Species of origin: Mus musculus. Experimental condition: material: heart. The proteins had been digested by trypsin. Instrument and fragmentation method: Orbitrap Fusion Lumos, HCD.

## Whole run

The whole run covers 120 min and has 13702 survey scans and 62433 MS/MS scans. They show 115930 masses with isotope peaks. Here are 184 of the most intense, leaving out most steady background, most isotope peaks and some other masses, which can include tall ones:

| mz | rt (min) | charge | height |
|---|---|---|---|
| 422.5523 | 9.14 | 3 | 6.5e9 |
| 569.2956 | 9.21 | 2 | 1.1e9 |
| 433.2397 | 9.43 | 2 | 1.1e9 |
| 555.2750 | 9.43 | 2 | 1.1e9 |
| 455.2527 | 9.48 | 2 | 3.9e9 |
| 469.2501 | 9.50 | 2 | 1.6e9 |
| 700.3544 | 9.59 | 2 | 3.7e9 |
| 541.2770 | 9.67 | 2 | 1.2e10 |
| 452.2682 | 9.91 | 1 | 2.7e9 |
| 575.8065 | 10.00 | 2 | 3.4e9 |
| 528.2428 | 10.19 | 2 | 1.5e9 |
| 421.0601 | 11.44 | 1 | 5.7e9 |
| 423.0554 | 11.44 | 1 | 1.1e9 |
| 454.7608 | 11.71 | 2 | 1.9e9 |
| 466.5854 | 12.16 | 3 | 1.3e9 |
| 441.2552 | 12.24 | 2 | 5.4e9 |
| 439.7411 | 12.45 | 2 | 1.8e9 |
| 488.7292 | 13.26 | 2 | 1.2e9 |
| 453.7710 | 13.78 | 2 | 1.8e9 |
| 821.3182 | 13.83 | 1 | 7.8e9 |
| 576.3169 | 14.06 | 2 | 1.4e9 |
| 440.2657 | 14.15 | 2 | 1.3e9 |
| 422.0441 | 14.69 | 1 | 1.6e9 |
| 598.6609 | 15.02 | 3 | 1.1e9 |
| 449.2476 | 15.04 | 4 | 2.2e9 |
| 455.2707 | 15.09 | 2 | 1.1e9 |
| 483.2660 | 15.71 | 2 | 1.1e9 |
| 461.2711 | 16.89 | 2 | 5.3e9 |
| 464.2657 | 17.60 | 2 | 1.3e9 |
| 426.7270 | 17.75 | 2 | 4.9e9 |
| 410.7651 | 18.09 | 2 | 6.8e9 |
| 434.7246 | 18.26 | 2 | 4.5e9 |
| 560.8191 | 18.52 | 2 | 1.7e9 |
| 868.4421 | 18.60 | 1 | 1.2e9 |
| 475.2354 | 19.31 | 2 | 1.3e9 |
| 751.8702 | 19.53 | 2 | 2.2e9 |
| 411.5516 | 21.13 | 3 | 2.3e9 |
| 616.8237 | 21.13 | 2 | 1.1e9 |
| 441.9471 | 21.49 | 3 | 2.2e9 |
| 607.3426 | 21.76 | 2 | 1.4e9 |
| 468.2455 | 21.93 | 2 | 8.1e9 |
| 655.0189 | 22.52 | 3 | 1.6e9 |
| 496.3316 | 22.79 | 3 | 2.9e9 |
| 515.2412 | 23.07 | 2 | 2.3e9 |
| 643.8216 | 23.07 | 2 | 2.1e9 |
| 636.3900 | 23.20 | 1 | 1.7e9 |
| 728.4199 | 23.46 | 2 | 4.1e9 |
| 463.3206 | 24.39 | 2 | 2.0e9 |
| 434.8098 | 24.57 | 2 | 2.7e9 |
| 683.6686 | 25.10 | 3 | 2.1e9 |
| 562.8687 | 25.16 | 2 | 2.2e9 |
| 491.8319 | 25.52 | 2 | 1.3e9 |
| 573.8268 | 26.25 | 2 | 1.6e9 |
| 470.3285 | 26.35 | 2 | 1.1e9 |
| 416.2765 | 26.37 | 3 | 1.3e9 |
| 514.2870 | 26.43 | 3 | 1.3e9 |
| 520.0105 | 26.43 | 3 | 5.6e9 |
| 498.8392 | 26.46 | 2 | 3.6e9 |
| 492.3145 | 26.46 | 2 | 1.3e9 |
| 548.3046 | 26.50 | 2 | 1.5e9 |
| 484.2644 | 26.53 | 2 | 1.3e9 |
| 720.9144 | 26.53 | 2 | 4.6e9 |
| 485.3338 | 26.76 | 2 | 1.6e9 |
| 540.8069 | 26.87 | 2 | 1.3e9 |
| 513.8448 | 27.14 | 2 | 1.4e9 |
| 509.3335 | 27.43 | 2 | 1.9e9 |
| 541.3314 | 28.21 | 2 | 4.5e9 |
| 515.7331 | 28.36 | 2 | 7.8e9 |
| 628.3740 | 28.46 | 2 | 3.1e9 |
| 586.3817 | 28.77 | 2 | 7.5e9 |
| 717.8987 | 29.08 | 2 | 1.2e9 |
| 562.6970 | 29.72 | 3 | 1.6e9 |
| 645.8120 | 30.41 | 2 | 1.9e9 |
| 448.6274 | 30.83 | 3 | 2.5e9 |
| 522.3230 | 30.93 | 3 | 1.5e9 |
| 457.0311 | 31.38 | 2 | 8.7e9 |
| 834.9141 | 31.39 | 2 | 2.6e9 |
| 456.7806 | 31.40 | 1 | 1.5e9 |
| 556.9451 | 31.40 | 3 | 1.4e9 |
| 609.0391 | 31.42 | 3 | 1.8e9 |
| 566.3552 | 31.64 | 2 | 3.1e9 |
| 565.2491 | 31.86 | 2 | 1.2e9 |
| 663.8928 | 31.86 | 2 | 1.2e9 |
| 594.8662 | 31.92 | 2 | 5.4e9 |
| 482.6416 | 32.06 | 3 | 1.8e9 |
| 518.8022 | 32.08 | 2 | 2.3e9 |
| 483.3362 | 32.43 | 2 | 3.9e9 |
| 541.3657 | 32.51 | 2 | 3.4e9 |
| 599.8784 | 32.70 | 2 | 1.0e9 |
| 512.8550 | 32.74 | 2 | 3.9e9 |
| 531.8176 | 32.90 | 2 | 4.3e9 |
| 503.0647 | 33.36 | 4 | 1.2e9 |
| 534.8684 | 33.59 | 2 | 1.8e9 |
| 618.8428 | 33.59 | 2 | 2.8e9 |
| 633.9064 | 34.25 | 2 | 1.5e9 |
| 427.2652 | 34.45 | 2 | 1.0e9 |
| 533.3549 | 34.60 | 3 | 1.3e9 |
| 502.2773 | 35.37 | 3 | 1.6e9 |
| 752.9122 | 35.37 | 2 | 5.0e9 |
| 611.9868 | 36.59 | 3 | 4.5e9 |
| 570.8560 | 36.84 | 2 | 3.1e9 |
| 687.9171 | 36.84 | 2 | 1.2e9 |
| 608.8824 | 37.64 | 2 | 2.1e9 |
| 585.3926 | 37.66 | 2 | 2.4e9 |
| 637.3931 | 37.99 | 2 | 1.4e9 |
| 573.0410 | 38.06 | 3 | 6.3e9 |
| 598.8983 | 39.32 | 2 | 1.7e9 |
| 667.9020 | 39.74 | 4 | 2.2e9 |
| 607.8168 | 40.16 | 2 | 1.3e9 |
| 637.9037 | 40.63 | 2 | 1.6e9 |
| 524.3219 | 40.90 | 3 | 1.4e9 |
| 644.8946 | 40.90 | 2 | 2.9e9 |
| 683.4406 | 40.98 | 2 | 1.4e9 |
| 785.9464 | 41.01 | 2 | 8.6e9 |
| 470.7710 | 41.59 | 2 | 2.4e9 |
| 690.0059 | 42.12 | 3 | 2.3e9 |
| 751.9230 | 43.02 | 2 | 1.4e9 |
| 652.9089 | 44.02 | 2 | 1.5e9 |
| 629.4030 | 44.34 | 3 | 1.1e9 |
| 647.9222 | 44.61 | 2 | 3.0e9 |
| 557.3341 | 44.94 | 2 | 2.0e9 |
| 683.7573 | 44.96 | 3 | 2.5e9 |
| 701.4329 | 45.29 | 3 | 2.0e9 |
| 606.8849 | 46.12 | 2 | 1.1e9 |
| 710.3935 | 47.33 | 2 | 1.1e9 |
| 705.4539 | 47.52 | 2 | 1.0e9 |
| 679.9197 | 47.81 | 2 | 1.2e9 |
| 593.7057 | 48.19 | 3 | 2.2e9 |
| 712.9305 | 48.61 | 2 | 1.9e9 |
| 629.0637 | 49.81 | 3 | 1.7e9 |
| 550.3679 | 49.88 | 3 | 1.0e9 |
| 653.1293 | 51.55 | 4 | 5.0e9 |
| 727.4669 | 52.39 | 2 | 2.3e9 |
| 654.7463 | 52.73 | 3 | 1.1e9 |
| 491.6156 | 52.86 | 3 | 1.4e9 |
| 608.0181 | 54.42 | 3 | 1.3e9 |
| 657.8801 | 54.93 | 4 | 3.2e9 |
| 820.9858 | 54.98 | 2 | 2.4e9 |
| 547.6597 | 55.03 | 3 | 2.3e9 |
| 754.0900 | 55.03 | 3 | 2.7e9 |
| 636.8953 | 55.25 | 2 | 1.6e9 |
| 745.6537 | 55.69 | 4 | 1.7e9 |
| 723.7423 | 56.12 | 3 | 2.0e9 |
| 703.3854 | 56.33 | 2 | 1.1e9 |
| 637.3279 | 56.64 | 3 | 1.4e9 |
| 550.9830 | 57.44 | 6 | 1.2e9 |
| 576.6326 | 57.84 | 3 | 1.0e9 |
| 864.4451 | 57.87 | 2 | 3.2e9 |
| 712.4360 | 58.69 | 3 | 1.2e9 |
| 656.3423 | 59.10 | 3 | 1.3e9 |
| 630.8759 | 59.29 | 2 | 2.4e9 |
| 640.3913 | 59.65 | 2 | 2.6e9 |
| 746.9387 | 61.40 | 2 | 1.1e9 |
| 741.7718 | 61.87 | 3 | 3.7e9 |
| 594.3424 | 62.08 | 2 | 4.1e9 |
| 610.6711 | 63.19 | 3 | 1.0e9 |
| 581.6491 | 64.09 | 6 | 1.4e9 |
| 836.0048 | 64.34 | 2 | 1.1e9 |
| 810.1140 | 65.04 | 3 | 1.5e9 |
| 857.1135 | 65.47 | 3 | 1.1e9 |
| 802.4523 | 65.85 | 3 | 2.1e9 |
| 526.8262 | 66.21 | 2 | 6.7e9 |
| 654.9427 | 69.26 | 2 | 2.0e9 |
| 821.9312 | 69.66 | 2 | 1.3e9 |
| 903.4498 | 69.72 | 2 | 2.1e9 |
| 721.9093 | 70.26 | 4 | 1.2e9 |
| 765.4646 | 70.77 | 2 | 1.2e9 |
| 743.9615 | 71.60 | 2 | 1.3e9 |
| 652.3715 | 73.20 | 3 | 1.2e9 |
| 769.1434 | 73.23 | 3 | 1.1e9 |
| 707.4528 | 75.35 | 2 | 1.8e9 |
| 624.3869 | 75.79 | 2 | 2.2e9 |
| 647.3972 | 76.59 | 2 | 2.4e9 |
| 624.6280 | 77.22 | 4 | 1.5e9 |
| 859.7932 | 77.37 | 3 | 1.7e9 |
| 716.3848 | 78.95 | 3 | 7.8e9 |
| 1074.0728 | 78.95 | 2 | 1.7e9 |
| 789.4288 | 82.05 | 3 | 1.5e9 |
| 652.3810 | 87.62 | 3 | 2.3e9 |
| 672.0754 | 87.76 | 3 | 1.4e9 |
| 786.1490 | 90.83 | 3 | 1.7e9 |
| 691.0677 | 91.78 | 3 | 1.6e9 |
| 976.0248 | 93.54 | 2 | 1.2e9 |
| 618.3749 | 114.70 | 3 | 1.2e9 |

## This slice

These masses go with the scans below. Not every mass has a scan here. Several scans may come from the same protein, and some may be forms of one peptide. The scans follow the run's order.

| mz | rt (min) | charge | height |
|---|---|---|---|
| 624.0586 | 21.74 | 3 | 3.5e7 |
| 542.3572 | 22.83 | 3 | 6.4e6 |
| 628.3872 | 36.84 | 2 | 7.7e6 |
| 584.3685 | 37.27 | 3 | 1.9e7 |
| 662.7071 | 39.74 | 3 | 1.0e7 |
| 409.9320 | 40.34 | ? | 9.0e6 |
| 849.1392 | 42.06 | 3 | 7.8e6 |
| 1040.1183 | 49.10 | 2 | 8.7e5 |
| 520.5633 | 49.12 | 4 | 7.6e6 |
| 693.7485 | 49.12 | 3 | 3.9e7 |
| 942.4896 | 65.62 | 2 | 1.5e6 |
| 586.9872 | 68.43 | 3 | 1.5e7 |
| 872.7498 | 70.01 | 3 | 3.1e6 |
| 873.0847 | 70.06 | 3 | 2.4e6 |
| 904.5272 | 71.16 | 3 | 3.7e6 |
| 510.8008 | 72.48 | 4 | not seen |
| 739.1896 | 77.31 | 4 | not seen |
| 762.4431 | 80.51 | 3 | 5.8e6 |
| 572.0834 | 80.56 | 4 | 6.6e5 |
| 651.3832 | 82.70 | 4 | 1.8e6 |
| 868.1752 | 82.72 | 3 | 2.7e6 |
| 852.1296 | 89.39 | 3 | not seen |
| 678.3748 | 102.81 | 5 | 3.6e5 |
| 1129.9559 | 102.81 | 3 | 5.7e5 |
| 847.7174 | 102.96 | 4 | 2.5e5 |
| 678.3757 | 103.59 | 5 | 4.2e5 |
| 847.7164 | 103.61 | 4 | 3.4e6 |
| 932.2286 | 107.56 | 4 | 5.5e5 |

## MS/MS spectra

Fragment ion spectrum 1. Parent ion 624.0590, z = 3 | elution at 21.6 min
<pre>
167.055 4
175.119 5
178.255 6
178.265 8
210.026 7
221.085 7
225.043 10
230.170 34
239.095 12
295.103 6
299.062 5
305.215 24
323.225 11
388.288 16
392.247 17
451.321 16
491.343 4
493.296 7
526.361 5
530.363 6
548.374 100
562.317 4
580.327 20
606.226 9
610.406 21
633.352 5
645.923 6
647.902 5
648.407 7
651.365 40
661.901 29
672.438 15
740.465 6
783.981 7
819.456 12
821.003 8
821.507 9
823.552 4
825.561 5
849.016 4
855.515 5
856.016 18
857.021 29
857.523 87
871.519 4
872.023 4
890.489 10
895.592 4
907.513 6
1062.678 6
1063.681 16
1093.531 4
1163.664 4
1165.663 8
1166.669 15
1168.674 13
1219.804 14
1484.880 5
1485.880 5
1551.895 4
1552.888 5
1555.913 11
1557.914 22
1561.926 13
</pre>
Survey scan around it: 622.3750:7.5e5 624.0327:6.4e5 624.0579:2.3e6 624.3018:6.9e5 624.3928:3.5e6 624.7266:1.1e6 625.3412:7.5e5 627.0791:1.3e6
Annotated peaks:
451.321  y1
548.374  y2
526.361  y4++
1219.804  y6
610.406  y6++
645.923  y7++
392.247  b1
493.296  b2
580.327  b3
651.365  b4
819.456  b6
890.489  b7
661.901  b8++
530.363  y2-H2O
562.317  b3-H2O
633.352  b4-H2O
672.438  internal-PAAK[TMTpro]
305.215  cleaved tag
Proposed sequence: [TMTpro]-STSAPAAK[TMTpro]PK[TMTpro]
Probability: 0.99
From: Histone H1.0 (H1-0, P10922)

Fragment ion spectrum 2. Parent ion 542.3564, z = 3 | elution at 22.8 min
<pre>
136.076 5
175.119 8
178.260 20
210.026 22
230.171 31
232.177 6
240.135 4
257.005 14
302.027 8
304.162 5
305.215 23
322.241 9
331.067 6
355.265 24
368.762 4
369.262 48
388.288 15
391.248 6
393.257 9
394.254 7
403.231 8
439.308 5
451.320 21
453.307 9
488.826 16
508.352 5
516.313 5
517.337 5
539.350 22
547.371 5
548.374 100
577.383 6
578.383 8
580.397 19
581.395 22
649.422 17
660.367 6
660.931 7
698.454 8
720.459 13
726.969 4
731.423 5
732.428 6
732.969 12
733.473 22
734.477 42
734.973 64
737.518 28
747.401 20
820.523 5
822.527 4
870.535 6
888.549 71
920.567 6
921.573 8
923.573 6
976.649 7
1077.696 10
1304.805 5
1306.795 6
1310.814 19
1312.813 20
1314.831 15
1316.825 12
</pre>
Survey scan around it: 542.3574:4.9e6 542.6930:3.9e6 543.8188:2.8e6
Annotated peaks:
451.320  y1
548.374  y2
649.422  y3
720.459  y4
888.549  y6
737.518  b1
369.262  b1++
453.307  b3++
976.649  b4
488.826  b4++
1077.696  b5
539.350  b5++
870.535  y6-H2O
240.135  internal-PAA
305.215  cleaved tag
Proposed sequence: [TMTpro]-K[TMTpro]PAATPK[TMTpro]
Probability: 0.99
From: Histone H1.0 (H1-0, P10922)

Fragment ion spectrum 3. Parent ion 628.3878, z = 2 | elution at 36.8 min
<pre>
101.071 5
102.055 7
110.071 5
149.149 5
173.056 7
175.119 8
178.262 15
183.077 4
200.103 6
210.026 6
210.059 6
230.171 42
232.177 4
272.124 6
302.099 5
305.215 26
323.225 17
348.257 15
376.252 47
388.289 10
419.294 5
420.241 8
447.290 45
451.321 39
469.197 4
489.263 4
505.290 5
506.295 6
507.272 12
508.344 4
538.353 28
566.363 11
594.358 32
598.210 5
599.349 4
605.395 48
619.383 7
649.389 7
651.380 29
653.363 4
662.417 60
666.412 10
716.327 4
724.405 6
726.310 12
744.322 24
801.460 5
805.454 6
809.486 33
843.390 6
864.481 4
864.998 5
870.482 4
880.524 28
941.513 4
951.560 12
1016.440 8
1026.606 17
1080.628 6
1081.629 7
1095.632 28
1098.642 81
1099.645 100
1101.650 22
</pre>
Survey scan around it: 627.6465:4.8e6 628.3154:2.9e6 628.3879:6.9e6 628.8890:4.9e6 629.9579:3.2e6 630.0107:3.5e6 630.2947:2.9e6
Annotated peaks:
451.321  y1
508.344  y2
605.395  y3
662.417  y4
809.486  y5
880.524  y6
376.252  b1
447.290  b2
594.358  b3
651.380  b4
805.454  b6
348.257  a1
419.294  a2
566.363  a3
619.383  precursor-H2O++
305.215  cleaved tag
Proposed sequence: [TMTpro]-AAFGPGK[TMTpro]
Probability: 0.99
From: Galectin-3-binding protein (Lgals3bp, Q07797)

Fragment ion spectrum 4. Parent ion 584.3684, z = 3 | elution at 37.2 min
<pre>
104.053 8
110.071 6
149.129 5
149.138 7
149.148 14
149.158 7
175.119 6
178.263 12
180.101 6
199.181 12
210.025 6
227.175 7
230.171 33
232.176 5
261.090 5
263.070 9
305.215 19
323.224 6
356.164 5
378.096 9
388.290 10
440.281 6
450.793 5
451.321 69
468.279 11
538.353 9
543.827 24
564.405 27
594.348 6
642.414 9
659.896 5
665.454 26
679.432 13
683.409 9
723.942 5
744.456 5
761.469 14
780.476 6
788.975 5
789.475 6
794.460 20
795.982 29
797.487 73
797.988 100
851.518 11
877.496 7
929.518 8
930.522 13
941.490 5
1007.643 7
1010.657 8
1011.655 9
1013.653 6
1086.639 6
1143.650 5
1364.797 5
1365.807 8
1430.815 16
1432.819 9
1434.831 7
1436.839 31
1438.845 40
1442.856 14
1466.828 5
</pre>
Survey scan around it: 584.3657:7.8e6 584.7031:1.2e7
Annotated peaks:
451.321  y1
564.405  y2
665.454  y3
780.476  y4
851.518  y5
642.414  y6++
468.279  b1
450.793  b2++
1086.639  b4
543.827  b4++
594.348  b5++
440.281  a1
305.215  cleaved tag
Proposed sequence: [TMTpro]-YK[TMTpro]ADTLK[TMTpro]
Probability: 0.99
From: Translation initiation factor eIF2B subunit alpha (Eif2b1, Q99LC8)

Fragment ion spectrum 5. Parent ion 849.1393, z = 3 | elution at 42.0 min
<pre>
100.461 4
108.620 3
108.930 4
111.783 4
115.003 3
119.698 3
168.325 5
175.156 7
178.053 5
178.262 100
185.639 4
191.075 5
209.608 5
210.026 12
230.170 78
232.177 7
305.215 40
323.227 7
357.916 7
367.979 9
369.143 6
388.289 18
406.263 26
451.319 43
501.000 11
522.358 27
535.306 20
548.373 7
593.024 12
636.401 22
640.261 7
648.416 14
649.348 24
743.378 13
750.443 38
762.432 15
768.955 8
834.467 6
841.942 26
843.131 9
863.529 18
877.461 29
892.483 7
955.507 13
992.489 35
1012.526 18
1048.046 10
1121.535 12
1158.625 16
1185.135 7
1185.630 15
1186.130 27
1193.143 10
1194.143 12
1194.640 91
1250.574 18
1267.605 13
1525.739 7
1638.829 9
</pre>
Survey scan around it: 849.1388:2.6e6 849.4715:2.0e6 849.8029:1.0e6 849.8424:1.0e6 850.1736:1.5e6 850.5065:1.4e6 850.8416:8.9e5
Annotated peaks:
451.319  y1
522.358  y2
636.401  y3
750.443  y4
863.529  y5
648.416  y6++
892.483  y10++
406.263  b1
535.306  b2
649.348  b3
762.432  b4
877.461  b5
992.489  b6
1121.535  b7
1250.574  b8
841.942  b9++
955.507  b11++
1012.526  b12++
1048.046  b13++
768.955  y8-NH3++
843.131  precursor-H2O+++
305.215  cleaved tag
Proposed sequence: [TMTpro]-TENLDDEEK[TMTpro]LNNAK[TMTpro]
Probability: 0.99
From: Plastin-2 (Lcp1, Q61233)

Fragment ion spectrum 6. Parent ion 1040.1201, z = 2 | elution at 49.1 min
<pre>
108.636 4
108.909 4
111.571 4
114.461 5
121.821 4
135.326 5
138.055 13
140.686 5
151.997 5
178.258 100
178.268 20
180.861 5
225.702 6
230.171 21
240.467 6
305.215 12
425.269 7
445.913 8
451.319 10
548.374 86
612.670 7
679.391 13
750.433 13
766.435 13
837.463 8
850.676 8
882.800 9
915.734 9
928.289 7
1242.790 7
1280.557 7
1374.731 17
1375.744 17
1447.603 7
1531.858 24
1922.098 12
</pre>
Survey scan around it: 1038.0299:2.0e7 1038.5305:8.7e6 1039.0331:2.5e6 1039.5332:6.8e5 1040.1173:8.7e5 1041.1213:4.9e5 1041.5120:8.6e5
Annotated peaks:
451.319  y1
548.374  y2
679.391  b4
750.433  b5
837.463  b6
1531.858  b9
766.435  b9++
305.215  cleaved tag
Proposed sequence: [TMTpro]-SSSIASFK[TMTpro]DPK[TMTpro]
Probability: 0.99
From: Plastin-2 (Lcp1, Q61233)

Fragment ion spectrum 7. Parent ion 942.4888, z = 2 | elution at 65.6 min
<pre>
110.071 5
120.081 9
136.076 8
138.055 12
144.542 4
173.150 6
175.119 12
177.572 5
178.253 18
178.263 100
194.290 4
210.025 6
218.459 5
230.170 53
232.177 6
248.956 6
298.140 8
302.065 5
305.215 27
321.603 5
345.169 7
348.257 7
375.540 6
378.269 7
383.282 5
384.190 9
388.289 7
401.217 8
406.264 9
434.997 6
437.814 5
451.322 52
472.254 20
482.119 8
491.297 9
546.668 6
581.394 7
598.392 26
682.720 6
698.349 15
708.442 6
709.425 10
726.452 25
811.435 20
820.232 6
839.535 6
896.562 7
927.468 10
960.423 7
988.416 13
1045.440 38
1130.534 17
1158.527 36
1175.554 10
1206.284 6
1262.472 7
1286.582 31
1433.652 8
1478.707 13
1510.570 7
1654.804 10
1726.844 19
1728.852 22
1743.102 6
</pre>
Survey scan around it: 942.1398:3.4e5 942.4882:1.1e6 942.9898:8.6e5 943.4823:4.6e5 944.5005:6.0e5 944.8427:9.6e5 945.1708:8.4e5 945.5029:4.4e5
Annotated peaks: none made
Proposed sequence: unknown

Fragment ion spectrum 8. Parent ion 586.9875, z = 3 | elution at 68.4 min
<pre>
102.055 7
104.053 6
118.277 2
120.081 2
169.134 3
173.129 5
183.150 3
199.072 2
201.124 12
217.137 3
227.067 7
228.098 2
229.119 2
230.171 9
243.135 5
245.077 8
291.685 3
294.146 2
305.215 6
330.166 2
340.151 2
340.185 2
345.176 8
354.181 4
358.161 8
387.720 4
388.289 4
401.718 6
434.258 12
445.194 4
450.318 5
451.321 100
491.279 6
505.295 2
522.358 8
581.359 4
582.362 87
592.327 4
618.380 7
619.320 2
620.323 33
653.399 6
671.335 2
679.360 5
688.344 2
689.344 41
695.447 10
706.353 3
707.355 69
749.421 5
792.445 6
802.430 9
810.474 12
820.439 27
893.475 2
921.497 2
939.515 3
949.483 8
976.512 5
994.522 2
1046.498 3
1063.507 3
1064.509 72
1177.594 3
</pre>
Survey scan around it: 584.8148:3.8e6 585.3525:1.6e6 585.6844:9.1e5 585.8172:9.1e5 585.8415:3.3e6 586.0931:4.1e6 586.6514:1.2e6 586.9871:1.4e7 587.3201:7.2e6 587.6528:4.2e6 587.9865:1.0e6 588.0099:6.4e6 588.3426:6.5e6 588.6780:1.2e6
Annotated peaks:
451.321  y1
582.362  y2
291.685  y2++
695.447  y3
810.474  y4
939.515  y5
434.258  b1
491.279  b2
620.323  b3
707.355  b4
820.439  b5
949.483  b6
1064.509  b7
1177.594  b8
689.344  b4-H2O
802.430  b5-H2O
1046.498  b7-H2O
592.327  a3
679.360  a4
792.445  a5
173.129  internal-SL-CO
201.124  internal-SL
227.067  internal-ED-H2O
229.119  internal-DL
243.135  internal-LE
245.077  internal-ED
330.166  internal-ESL
340.151  internal-LED-H2O
358.161  internal-LED
445.194  internal-SLED
102.055  immonium E
104.053  immonium M
305.215  cleaved tag
Proposed sequence: [TMTpro]-EGESLEDLMK[TMTpro]
Probability: 0.99
From: Plastin-2 (Lcp1, Q61233)
Further peaks fit a co-eluting peptide: [TMTpro]-EALMSGTLMAK[TMTpro] [z=3] - b2 505.295, y2 522.358, b3 618.380, y3 653.399, b4 749.421, b6 893.475, b7 994.522

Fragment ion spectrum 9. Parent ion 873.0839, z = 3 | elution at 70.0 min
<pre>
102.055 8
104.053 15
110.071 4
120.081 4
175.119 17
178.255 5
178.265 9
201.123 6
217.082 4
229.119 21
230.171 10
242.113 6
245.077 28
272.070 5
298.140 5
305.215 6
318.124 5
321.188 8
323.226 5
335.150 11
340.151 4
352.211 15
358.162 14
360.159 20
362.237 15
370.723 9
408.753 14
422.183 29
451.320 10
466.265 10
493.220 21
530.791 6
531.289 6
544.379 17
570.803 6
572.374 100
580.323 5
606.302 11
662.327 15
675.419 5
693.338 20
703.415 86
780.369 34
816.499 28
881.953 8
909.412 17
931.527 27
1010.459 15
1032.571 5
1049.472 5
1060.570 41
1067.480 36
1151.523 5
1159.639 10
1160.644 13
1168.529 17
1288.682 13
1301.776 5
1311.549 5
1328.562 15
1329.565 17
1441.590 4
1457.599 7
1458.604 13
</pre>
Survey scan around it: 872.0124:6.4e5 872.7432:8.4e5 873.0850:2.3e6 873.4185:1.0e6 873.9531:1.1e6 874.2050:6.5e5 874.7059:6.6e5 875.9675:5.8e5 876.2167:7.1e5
Annotated peaks:
175.119  y1
335.150  y2
422.183  y3
493.220  y4
606.302  y5
693.338  y6
780.369  y7
909.412  y8
1010.459  y9
1067.480  y10
1168.529  y11
1328.562  y12
1457.599  y13
362.237  b1
572.374  b3
703.415  b4
816.499  b5
931.527  b6
1060.570  b7
1159.639  b8
1288.682  b9
318.124  y2-NH3
1049.472  y10-H2O
544.379  a3
675.419  a4
1032.571  a7
201.123  internal-SL
217.082  internal-ES
229.119  internal-LD
245.077  internal-DE
340.151  internal-LDE-H2O
358.162  internal-LDE
360.159  internal-MLD
102.055  immonium E
104.053  immonium M
305.215  cleaved tag
1160.644  b8 13C
1329.565  y12 13C
1458.604  y13 13C
Proposed sequence: [TMTpro]-GPIMLDEVEC[Carbamidomethyl]TGTESSLASC[Carbamidomethyl]R via the M+1 peak
Probability: 0.99
From: Galectin-3-binding protein (Lgals3bp, Q07797)

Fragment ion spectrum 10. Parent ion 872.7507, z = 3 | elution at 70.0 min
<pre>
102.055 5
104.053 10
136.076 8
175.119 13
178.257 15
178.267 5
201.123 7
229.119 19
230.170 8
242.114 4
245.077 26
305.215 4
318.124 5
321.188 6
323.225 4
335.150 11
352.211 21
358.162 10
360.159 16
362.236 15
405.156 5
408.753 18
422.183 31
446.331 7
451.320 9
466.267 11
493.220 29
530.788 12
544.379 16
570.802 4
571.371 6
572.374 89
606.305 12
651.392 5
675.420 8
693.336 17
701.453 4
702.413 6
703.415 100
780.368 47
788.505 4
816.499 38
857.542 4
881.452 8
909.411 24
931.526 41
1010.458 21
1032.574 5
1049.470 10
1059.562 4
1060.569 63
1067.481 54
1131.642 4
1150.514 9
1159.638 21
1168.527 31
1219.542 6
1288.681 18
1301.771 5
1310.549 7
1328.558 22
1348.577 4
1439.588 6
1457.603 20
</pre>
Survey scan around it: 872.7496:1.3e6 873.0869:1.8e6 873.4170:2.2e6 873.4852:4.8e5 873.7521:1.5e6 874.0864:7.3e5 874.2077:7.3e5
Annotated peaks:
175.119  y1
335.150  y2
422.183  y3
493.220  y4
606.305  y5
693.336  y6
780.368  y7
909.411  y8
1010.458  y9
1067.481  y10
1168.527  y11
1328.558  y12
1457.603  y13
362.236  b1
572.374  b3
703.415  b4
816.499  b5
931.526  b6
1060.569  b7
1159.638  b8
1288.681  b9
318.124  y2-NH3
405.156  y3-NH3
1049.470  y10-H2O
1150.514  y11-H2O
1310.549  y12-H2O
1439.588  y13-H2O
544.379  a3
675.420  a4
788.505  a5
1032.574  a7
1131.642  a8
201.123  internal-SL
229.119  internal-LD
245.077  internal-DE
358.162  internal-LDE
360.159  internal-MLD
102.055  immonium E
104.053  immonium M
305.215  cleaved tag
Proposed sequence: [TMTpro]-GPIMLDEVEC[Carbamidomethyl]TGTESSLASC[Carbamidomethyl]R
Probability: 0.99
From: Galectin-3-binding protein (Lgals3bp, Q07797)

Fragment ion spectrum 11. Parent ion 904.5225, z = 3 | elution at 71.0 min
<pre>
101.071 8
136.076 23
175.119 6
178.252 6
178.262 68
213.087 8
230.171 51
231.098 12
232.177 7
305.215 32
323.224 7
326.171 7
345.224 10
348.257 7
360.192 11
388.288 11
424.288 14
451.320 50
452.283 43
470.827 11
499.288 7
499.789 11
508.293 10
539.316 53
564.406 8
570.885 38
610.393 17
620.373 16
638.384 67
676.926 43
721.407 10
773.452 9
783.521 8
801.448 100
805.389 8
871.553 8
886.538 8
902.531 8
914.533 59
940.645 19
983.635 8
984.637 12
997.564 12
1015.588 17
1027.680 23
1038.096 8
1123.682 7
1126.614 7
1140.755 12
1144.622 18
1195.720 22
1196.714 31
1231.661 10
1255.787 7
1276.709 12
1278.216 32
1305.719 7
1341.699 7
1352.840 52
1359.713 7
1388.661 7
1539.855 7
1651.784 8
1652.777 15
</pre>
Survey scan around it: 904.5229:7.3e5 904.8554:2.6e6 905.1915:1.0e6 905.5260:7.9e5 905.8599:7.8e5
Annotated peaks:
451.320  y1
940.645  y3
470.827  y3++
1027.680  y4
1140.755  y5
570.885  y5++
1255.787  y6
1352.840  y7
676.926  y7++
452.283  b1
539.316  b2
638.384  b3
801.448  b4
914.533  b5
1015.588  b6
1144.622  b7
1231.661  b8
1359.713  b9
620.373  b3-H2O
997.564  b6-H2O
1126.614  b7-H2O
1341.699  b9-H2O
424.288  a1
610.393  a3
773.452  a4
886.538  a5
213.087  internal-PD
231.098  internal-TE
326.171  internal-PDL
902.531  internal-PDLSGK[TMTpro]
101.071  immonium Q
136.076  immonium Y
305.215  cleaved tag
Proposed sequence: [TMTpro]-FSVYITESQPDLSGK[TMTpro]K[TMTpro]
Probability: 0.99
From: Translation initiation factor eIF2B subunit alpha (Eif2b1, Q99LC8)

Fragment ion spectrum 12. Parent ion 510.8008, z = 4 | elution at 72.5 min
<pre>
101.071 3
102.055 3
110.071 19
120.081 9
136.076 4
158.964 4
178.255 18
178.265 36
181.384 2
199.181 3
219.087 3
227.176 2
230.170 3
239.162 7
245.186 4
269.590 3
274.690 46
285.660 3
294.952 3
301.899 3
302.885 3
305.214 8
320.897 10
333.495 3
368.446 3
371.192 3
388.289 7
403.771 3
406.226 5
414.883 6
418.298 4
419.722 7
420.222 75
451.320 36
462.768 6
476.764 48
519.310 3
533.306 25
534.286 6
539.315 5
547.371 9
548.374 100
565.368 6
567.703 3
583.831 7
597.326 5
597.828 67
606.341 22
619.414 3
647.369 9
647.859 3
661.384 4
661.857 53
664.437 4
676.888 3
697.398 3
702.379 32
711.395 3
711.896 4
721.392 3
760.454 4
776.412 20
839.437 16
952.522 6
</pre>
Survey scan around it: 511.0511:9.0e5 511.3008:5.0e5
Annotated peaks:
451.320  y1
548.374  y2
274.690  y2++
619.414  y3
539.315  b2
702.379  b3
839.437  b4
420.222  b4++
952.522  b5
476.764  b5++
533.306  b6++
597.828  b7++
661.857  b8++
711.395  b9++
199.181  internal-LL-CO
227.176  internal-LL
371.192  internal-LEQ
101.071  immonium Q
102.055  immonium E
110.071  immonium H
136.076  immonium Y
305.214  cleaved tag
711.896  b9++ 13C
Proposed sequence: [TMTpro]-AYYHLLEQVAPK[TMTpro]
Probability: 0.99
From: Plastin-2 (Lcp1, Q61233)

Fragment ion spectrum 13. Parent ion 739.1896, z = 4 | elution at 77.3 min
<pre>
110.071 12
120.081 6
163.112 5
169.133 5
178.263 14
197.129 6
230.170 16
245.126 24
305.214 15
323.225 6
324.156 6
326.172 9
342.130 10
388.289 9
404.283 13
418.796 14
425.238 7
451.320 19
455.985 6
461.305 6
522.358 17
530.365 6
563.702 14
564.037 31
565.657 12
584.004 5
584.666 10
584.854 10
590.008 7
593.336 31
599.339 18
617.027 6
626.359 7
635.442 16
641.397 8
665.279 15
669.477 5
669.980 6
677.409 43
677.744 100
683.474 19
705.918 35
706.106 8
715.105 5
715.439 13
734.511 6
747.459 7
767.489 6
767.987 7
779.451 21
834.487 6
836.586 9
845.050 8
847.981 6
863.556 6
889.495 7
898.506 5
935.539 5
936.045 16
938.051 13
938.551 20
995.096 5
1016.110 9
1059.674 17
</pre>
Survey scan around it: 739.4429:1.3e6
Annotated peaks:
451.320  y1
522.358  y2
635.442  y3
734.511  y4
863.556  y5
1059.674  y7
584.854  b5++
641.397  b6++
705.918  b7++
779.451  b8++
847.981  b9++
565.657  b9+++
898.506  b10++
599.339  b10+++
889.495  b10-H2O++
326.172  internal-PVE
425.238  internal-VPVE
110.071  immonium H
120.081  immonium F
305.214  cleaved tag
Proposed sequence: [TMTpro]-K[TMTpro]TMQALEFHTVPVEVLAK[TMTpro]
Probability: 0.99
From: Galectin-3-binding protein (Lgals3bp, Q07797)

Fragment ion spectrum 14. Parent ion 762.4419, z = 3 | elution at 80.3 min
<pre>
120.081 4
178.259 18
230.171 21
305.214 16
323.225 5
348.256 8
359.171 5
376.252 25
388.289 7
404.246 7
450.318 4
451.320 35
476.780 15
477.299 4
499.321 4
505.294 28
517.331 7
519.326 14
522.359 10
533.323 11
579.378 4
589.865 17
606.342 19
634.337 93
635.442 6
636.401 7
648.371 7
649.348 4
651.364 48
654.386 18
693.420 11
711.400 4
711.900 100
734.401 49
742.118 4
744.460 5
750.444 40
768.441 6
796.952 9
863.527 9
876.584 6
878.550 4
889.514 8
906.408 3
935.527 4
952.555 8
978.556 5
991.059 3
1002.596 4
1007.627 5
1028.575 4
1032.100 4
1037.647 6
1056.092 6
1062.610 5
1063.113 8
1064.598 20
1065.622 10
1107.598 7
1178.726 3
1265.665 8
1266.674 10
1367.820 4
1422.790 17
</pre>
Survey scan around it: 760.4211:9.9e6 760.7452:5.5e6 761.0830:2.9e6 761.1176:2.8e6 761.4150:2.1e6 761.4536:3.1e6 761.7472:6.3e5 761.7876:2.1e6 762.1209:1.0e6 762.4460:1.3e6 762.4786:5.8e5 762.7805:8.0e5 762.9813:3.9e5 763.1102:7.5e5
Annotated peaks:
451.320  y1
579.378  y2
636.401  y3
693.420  y4
750.444  y5
863.527  y6
978.556  y7
1107.598  y8
952.555  b5
476.780  b5++
533.323  b6++
1178.726  b7
589.865  b7++
654.386  b8++
1422.790  b9
711.900  b9++
768.441  b10++
796.952  b11++
935.527  b5-NH3
305.214  cleaved tag
Proposed sequence: [TMTpro]-RYTLNILEDIGGGQK[TMTpro]
Probability: 0.99
From: Plastin-2 (Lcp1, Q61233)

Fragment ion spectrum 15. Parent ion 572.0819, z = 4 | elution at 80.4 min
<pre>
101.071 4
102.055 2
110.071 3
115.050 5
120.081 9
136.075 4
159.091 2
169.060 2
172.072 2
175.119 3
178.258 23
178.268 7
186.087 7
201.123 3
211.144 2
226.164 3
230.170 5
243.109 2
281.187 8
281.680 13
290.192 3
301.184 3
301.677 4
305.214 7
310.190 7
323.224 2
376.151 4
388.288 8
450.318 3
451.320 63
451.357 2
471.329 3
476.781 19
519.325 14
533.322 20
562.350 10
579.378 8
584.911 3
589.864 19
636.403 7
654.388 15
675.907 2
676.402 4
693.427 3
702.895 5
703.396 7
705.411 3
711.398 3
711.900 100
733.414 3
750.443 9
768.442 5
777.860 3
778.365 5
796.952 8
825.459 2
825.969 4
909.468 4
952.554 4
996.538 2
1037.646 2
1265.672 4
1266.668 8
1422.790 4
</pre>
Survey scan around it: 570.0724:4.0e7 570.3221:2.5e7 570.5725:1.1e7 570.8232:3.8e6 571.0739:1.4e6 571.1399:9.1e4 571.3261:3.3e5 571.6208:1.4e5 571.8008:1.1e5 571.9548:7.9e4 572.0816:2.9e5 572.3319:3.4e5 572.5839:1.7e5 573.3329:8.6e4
Same neutral mass as scan 14, at another charge and at about the same time. Shared peaks include scan 14's b9++, b10++, b11++, y1, y2, y3, y4 and y5.
Annotated peaks:
451.320  y1
226.164  y1++
579.378  y2
290.192  y2++
636.403  y3
693.427  y4
750.443  y5
952.554  b5
476.781  b5++
533.322  b6++
589.864  b7++
654.388  b8++
1422.790  b9
711.900  b9++
768.442  b10++
796.952  b11++
825.459  b12++
562.350  y2-NH3
281.680  y2-NH3++
310.190  y3-NH3++
733.414  y5-NH3
702.895  b9-H2O++
115.050  internal-GG
172.072  internal-GGG
186.087  internal-GQ
243.109  internal-GGQ
101.071  immonium Q
102.055  immonium E
136.075  immonium Y
305.214  cleaved tag
703.396  b9-H2O++ 13C
Proposed sequence: [TMTpro]-RYTLNILEDIGGGQK[TMTpro]
Probability: 0.99
From: Plastin-2 (Lcp1, Q61233)

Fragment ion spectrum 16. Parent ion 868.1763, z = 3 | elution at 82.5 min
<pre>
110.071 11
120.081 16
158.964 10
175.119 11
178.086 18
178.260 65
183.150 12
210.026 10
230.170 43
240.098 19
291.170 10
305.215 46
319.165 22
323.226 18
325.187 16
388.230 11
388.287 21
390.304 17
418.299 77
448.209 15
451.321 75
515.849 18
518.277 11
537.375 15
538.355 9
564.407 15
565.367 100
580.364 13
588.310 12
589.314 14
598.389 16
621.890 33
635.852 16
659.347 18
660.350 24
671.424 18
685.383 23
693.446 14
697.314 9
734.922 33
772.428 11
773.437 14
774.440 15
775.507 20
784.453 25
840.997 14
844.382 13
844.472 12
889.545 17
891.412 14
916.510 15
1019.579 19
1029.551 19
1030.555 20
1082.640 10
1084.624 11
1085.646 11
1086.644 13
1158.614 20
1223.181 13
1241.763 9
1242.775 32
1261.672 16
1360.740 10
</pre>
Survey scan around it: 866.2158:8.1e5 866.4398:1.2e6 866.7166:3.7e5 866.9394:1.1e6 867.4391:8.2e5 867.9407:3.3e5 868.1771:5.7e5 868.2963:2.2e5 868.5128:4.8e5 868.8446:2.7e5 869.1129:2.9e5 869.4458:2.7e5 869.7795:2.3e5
Annotated peaks:
451.321  y1
598.389  y2
515.849  y3++
1242.775  y5
621.890  y5++
671.424  y6++
1019.579  y12++
418.299  b1
565.367  b2
775.507  b4
889.545  b5
1261.672  b8
1360.740  b9
784.453  y8-H2O++
390.304  a1
537.375  a2
325.187  internal-PLN
697.314  internal-PLNQED
120.081  immonium F
305.215  cleaved tag
Proposed sequence: [TMTpro]-LFPLNQEDVPDK[TMTpro]FK[TMTpro]
Probability: 0.99
From: Translation initiation factor eIF2B subunit alpha (Eif2b1, Q99LC8)

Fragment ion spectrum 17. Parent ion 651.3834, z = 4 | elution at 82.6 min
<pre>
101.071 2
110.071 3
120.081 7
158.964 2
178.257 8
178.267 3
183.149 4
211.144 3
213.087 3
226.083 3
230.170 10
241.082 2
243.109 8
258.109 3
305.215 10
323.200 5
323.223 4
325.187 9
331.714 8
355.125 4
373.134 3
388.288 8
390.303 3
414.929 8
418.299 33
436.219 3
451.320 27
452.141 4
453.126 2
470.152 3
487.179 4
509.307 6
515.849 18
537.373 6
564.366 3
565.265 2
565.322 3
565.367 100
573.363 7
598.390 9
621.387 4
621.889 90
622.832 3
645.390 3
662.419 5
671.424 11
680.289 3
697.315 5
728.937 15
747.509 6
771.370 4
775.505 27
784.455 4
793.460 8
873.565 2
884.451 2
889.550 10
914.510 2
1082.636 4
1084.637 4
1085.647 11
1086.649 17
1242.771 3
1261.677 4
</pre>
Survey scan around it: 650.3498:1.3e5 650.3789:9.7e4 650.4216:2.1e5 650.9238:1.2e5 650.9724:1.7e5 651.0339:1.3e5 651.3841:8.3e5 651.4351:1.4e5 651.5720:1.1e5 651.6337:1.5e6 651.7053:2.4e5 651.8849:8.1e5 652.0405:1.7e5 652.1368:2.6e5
The same neutral mass as scan 16, in a different charge state and at about the same time. Recurring here: that scan's b5, b8, y1, y2, y3++, y5, y5++ and y6++.
Annotated peaks:
451.320  y1
598.390  y2
515.849  y3++
573.363  y4++
1242.771  y5
621.889  y5++
414.929  y5+++
671.424  y6++
728.937  y7++
793.460  y8++
914.510  y10++
418.299  b1
565.367  b2
662.419  b3
775.505  b4
889.550  b5
1261.677  b8
784.455  y8-H2O++
390.303  a1
537.373  a2
747.509  a4
183.149  internal-PL-CO
211.144  internal-PL
213.087  internal-PD
243.109  internal-NQ
258.109  internal-QE
325.187  internal-PLN
355.125  internal-QED-H2O
373.134  internal-QED
487.179  internal-NQED
645.390  internal-PDK[TMTpro]
697.315  internal-PLNQED
101.071  immonium Q
120.081  immonium F
305.215  cleaved tag
Proposed sequence: [TMTpro]-LFPLNQEDVPDK[TMTpro]FK[TMTpro]
Probability: 0.99
From: Translation initiation factor eIF2B subunit alpha (Eif2b1, Q99LC8)

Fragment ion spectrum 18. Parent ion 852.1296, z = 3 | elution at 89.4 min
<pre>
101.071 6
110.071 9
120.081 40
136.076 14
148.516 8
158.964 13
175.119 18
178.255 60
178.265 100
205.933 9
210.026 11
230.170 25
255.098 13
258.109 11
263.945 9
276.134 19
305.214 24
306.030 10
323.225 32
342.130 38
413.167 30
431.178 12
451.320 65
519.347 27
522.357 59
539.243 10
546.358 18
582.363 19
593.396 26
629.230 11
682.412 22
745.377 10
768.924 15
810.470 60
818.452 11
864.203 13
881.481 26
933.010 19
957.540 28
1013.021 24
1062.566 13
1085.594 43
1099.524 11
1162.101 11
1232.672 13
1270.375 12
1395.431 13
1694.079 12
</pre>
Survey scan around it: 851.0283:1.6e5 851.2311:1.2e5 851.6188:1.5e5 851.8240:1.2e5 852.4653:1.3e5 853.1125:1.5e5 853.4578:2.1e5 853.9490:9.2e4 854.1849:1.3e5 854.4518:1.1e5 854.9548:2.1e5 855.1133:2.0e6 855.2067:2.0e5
Annotated peaks:
451.320  y1
522.357  y2
593.396  y3
881.481  y5
519.347  b2
682.412  b3
810.470  b4
957.540  b5
1085.594  b6
1232.672  b7
101.071  immonium Q
120.081  immonium F
136.076  immonium Y
305.214  cleaved tag
Proposed sequence: [TMTpro]-TIYQFQFQEALC[Carbamidomethyl]QAAK[TMTpro]
Probability: 0.99
From: Angiotensin-converting enzyme 2 (Ace2, Q8R0I0)

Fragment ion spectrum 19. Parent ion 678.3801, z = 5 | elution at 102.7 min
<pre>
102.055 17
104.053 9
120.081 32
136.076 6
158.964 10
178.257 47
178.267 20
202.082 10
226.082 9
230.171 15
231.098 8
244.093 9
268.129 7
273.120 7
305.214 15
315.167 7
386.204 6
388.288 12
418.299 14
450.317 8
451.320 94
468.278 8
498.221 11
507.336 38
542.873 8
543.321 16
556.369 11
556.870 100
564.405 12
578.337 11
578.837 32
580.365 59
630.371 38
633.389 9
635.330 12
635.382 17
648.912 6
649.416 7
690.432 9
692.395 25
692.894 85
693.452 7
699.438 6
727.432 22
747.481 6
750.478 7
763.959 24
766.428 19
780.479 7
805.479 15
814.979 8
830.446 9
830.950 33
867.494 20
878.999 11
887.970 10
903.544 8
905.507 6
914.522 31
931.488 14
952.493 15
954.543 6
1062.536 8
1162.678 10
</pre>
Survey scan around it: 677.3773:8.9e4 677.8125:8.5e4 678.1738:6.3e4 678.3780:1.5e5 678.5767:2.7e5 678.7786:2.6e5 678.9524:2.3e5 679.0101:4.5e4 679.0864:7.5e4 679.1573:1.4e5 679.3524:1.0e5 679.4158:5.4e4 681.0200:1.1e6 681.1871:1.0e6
Annotated peaks:
451.320  y1
580.365  y2
727.432  y3
931.488  y5
1062.536  y6
418.299  b1
507.336  b3++
556.870  b4++
648.912  b6++
699.438  b7++
763.959  b8++
878.999  b10++
914.522  b11++
867.494  y5-CH4SO
690.432  b7-H2O++
805.479  b9-H2O++
202.082  internal-SN
231.098  internal-TE
273.120  internal-ASN
315.167  internal-SNL
386.204  internal-LASN
102.055  immonium E
104.053  immonium M
120.081  immonium F
136.076  immonium Y
305.214  cleaved tag
649.416  b6++ 13C
Proposed sequence: [TMTpro]-IYK[TMTpro]VPSTETEALASNLMGM[Oxidation]FEK[TMTpro]
Probability: 0.90
From: Rab GDP dissociation inhibitor alpha (Gdi1, P50396)

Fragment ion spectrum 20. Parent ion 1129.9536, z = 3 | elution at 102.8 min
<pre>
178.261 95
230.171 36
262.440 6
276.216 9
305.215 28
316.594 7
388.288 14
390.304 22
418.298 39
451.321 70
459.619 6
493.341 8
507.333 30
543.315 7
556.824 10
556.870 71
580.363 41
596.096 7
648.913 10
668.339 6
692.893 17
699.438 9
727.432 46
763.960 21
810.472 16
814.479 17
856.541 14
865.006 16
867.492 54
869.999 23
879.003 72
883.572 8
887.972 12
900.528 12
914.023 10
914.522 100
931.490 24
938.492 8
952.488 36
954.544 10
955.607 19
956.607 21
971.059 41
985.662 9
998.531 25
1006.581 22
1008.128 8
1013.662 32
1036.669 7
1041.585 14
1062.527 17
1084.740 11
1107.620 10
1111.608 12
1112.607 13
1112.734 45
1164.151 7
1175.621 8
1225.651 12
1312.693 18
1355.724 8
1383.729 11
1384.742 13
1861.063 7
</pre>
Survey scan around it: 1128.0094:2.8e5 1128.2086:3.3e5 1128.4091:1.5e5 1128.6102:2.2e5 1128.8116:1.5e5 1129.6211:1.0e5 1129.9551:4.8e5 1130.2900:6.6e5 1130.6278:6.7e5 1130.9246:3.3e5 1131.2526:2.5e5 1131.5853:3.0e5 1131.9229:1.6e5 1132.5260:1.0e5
The same neutral mass as scan 19, at another charge and at about the same time. Recurring here: that scan's b8++, b10++, b11++, y1, y2, y3, y5 and y6.
Annotated peaks:
451.321  y1
580.363  y2
727.432  y3
931.490  y5
1062.527  y6
1175.621  y7
418.298  b1
1013.662  b3
507.333  b3++
1112.734  b4
556.870  b4++
648.913  b6++
699.438  b7++
763.960  b8++
814.479  b9++
879.003  b10++
914.522  b11++
971.059  b12++
1006.581  b13++
810.472  y4-CH4SO
867.492  y5-CH4SO
998.531  y6-CH4SO
1111.608  y7-CH4SO
1225.651  y8-CH4SO
1312.693  y9-CH4SO
1383.729  y10-CH4SO
869.999  b10-H2O++
1041.585  b14-NH3++
390.304  a1
985.662  a3
1084.740  a4
305.215  cleaved tag
1112.607  y7-CH4SO 13C
1384.742  y10-CH4SO 13C
Proposed sequence: [TMTpro]-IYK[TMTpro]VPSTETEALASNLMGM[Oxidation]FEK[TMTpro]
Probability: 0.98
From: Rab GDP dissociation inhibitor alpha (Gdi1, P50396)

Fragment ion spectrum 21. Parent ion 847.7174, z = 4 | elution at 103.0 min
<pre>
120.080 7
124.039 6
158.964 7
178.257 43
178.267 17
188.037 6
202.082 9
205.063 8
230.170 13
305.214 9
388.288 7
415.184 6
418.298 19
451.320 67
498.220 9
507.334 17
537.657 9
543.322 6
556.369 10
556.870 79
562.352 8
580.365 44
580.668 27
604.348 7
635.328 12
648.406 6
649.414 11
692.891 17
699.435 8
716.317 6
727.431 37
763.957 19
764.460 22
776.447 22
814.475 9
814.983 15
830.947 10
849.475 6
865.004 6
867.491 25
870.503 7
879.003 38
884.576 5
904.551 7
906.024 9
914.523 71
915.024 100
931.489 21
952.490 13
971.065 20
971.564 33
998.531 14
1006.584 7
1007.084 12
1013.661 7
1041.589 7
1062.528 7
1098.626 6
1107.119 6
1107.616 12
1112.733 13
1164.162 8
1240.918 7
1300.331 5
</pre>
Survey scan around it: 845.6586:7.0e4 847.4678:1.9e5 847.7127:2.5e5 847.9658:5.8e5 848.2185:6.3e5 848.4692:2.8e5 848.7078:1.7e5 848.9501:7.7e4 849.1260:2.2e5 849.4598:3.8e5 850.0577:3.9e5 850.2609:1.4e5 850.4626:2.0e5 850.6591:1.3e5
Same neutral mass as scan 20, in a different charge state and at about the same time. Shared peaks include that scan's b11++, b12++, b13++, y1, y2, y3, y5 and y6.
Annotated peaks:
451.320  y1
580.365  y2
727.431  y3
931.489  y5
1062.528  y6
418.298  b1
1013.661  b3
507.334  b3++
1112.733  b4
556.870  b4++
699.435  b7++
763.957  b8++
814.475  b9++
879.003  b10++
914.523  b11++
971.065  b12++
1006.584  b13++
1107.119  b15++
562.352  y2-H2O
867.491  y5-CH4SO
998.531  y6-CH4SO
1041.589  b14-NH3++
202.082  internal-SN
205.063  internal-GM[Oxidation]
415.184  internal-PSTE
120.080  immonium F
305.214  cleaved tag
764.460  b8++ 13C
814.983  b9++ 13C
915.024  b11++ 13C
971.564  b12++ 13C
1007.084  b13++ 13C
1107.616  b15++ 13C
Proposed sequence: [TMTpro]-IYK[TMTpro]VPSTETEALASNLMGM[Oxidation]FEK[TMTpro]
Probability: 0.95
From: Rab GDP dissociation inhibitor alpha (Gdi1, P50396)

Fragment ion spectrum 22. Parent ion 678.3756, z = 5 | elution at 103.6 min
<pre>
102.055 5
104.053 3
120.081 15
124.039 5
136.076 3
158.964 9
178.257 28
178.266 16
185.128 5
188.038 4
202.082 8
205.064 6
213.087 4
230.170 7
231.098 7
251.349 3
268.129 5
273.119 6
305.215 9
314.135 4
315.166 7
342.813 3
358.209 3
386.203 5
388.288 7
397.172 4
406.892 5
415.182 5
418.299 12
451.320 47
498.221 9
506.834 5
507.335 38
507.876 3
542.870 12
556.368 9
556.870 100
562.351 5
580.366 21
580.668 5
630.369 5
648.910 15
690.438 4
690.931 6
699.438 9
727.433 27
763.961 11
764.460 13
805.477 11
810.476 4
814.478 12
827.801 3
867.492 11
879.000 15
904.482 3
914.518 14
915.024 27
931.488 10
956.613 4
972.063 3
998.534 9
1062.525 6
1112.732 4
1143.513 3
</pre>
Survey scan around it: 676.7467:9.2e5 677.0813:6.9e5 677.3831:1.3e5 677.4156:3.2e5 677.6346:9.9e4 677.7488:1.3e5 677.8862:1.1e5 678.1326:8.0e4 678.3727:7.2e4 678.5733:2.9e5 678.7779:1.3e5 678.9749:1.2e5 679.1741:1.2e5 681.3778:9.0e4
Same neutral mass as scan 21, in a different charge state. The peaks in common include scan 21's b9++, b10++, b11++, y1, y2, y3, y5 and y6.
Annotated peaks:
451.320  y1
580.366  y2
727.433  y3
931.488  y5
1062.525  y6
418.299  b1
507.335  b3++
1112.732  b4
556.870  b4++
648.910  b6++
699.438  b7++
763.961  b8++
814.478  b9++
879.000  b10++
914.518  b11++
562.351  y2-H2O
867.492  y5-CH4SO
998.534  y6-CH4SO
690.438  b7-H2O++
690.931  b7-NH3++
805.477  b9-H2O++
185.128  internal-AL
202.082  internal-SN
205.064  internal-GM[Oxidation]
213.087  internal-TE-H2O
231.098  internal-TE
273.119  internal-ASN
315.166  internal-SNL
386.203  internal-LASN
415.182  internal-PSTE
102.055  immonium E
104.053  immonium M
120.081  immonium F
136.076  immonium Y
305.215  cleaved tag
764.460  b8++ 13C
915.024  b11++ 13C
Proposed sequence: [TMTpro]-IYK[TMTpro]VPSTETEALASNLMGM[Oxidation]FEK[TMTpro]
Probability: 0.95
Lower-ranked matches: [TMTpro]-IYK[TMTpro]VPSTETEALASNLM[Oxidation]GMFEK[TMTpro], probability 0.05
Positional isomers that this scan does not fully resolve.
From: Rab GDP dissociation inhibitor alpha (Gdi1, P50396)

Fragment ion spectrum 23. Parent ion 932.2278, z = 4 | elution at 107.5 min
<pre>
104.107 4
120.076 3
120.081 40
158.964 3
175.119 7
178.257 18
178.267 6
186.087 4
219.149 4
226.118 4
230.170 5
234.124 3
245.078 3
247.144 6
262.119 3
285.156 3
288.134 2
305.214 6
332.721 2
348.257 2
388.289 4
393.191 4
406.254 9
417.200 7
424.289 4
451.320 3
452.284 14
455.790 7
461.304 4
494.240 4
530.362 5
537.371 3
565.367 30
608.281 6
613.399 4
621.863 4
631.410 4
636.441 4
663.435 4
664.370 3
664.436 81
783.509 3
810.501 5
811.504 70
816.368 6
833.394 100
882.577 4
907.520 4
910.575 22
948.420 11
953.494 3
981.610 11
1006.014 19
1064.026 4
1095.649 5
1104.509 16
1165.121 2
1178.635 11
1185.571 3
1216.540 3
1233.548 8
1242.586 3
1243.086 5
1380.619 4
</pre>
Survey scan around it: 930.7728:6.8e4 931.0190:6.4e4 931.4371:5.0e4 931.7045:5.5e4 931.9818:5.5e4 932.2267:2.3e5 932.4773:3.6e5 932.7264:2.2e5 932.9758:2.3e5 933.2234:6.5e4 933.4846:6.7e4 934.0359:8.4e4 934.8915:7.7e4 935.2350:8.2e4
Annotated peaks:
175.119  y1
393.191  y3
494.240  y4
608.281  y5
833.394  y7
417.200  y7++
948.420  y8
1104.509  y10
1233.548  y11
1380.619  y12
1006.014  y15++
1242.586  y19++
452.284  b1
565.367  b2
664.436  b3
811.504  b4
910.575  b5
981.610  b6
1095.649  b7
816.368  y7-NH3
1165.121  b15-NH3++
424.289  a1
537.371  a2
636.441  a3
783.509  a4
882.577  a5
186.087  internal-AN
219.149  internal-VF-CO
226.118  internal-PQ
234.124  internal-NF-CO
245.078  internal-DE
247.144  internal-VF
262.119  internal-NF
285.156  internal-VAN
530.362  internal-PK[TMTpro]
613.399  internal-PK[TMTpro]T-H2O
631.410  internal-PK[TMTpro]T
907.520  internal-PK[TMTpro]TFE
120.081  immonium F
305.214  cleaved tag
1243.086  y19++ 13C
Proposed sequence: [TMTpro]-FLVFVANFDENDPK[TMTpro]TFEGVDPQNTSMR
Probability: 0.99
From: Rab GDP dissociation inhibitor alpha (Gdi1, P50396)

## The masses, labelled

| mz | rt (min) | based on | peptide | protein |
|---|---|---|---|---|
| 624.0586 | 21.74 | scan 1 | [TMTpro]-STSAPAAK[TMTpro]PK[TMTpro] | H1-0 |
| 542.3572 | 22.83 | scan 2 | [TMTpro]-K[TMTpro]PAATPK[TMTpro] | H1-0 |
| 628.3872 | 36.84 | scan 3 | [TMTpro]-AAFGPGK[TMTpro] | Lgals3bp |
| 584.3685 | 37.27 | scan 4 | [TMTpro]-YK[TMTpro]ADTLK[TMTpro] | Eif2b1 |
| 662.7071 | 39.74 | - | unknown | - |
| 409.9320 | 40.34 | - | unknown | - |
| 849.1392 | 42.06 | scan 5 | [TMTpro]-TENLDDEEK[TMTpro]LNNAK[TMTpro] | Lcp1 |
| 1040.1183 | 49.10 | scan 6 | [TMTpro]-SSSIASFK[TMTpro]DPK[TMTpro] | Lcp1 |
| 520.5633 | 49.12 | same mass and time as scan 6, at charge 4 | [TMTpro]-SSSIASFK[TMTpro]DPK[TMTpro] | Lcp1 |
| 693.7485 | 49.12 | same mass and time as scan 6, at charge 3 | [TMTpro]-SSSIASFK[TMTpro]DPK[TMTpro] | Lcp1 |
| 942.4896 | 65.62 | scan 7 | unknown | - |
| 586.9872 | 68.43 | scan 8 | [TMTpro]-EGESLEDLMK[TMTpro] | Lcp1 |
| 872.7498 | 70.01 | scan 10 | [TMTpro]-GPIMLDEVEC[Carbamidomethyl]TGTESSLASC[Carbamidomethyl]R | Lgals3bp |
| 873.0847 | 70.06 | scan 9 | [TMTpro]-GPIMLDEVEC[Carbamidomethyl]TGTESSLASC[Carbamidomethyl]R via the M+1 peak | Lgals3bp |
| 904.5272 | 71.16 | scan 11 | [TMTpro]-FSVYITESQPDLSGK[TMTpro]K[TMTpro] | Eif2b1 |
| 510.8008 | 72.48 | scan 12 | [TMTpro]-AYYHLLEQVAPK[TMTpro] | Lcp1 |
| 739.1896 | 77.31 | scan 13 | [TMTpro]-K[TMTpro]TMQALEFHTVPVEVLAK[TMTpro] | Lgals3bp |
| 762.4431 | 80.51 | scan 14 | [TMTpro]-RYTLNILEDIGGGQK[TMTpro] | Lcp1 |
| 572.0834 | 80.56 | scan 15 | [TMTpro]-RYTLNILEDIGGGQK[TMTpro] | Lcp1 |
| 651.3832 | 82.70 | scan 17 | [TMTpro]-LFPLNQEDVPDK[TMTpro]FK[TMTpro] | Eif2b1 |
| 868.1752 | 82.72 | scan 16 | [TMTpro]-LFPLNQEDVPDK[TMTpro]FK[TMTpro] | Eif2b1 |
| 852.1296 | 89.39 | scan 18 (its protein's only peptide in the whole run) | [TMTpro]-TIYQFQFQEALC[Carbamidomethyl]QAAK[TMTpro] | Ace2 (rests on one peptide) |
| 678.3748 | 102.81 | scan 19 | [TMTpro]-IYK[TMTpro]VPSTETEALASNLMGM[Oxidation]FEK[TMTpro] | Gdi1 |
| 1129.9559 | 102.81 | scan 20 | [TMTpro]-IYK[TMTpro]VPSTETEALASNLMGM[Oxidation]FEK[TMTpro] | Gdi1 |
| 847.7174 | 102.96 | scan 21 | [TMTpro]-IYK[TMTpro]VPSTETEALASNLMGM[Oxidation]FEK[TMTpro] | Gdi1 |
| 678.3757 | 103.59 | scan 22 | [TMTpro]-IYK[TMTpro]VPSTETEALASNLMGM[Oxidation]FEK[TMTpro] (site uncertain) | Gdi1 |
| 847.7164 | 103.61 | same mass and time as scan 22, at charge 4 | [TMTpro]-IYK[TMTpro]VPSTETEALASNLMGM[Oxidation]FEK[TMTpro] (site uncertain) | Gdi1 |
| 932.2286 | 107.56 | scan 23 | [TMTpro]-FLVFVANFDENDPK[TMTpro]TFEGVDPQNTSMR | Gdi1 |

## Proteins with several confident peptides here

- Scans 1 and 2: 2 peptides of Histone H1.0 (H1-0, P10922). These scans cover residues 5-14 and 149-155 of its 194 residues.
- Scans 3, 9, 10 and 13: 3 peptides of Galectin-3-binding protein (Lgals3bp, Q07797). These scans cover residues 77-104 and 376-393 of its 577 residues.
- Scans 4, 11, 16 and 17: 3 peptides of Translation initiation factor eIF2B subunit alpha (Eif2b1, Q99LC8). These scans cover residues 148-163 and 238-258 of its 305 residues.
- Scans 5, 6, 8, 12, 14 and 15: 5 peptides of Plastin-2 (Lcp1, Q61233). These scans cover residues 254-263, 298-309, 501-515, 535-545 and 571-584 of its 627 residues.
- Scans 19, 20, 21, 22 and 23: 2 peptides of Rab GDP dissociation inhibitor alpha (Gdi1, P50396). These scans cover residues 116-137 and 143-169 of its 447 residues.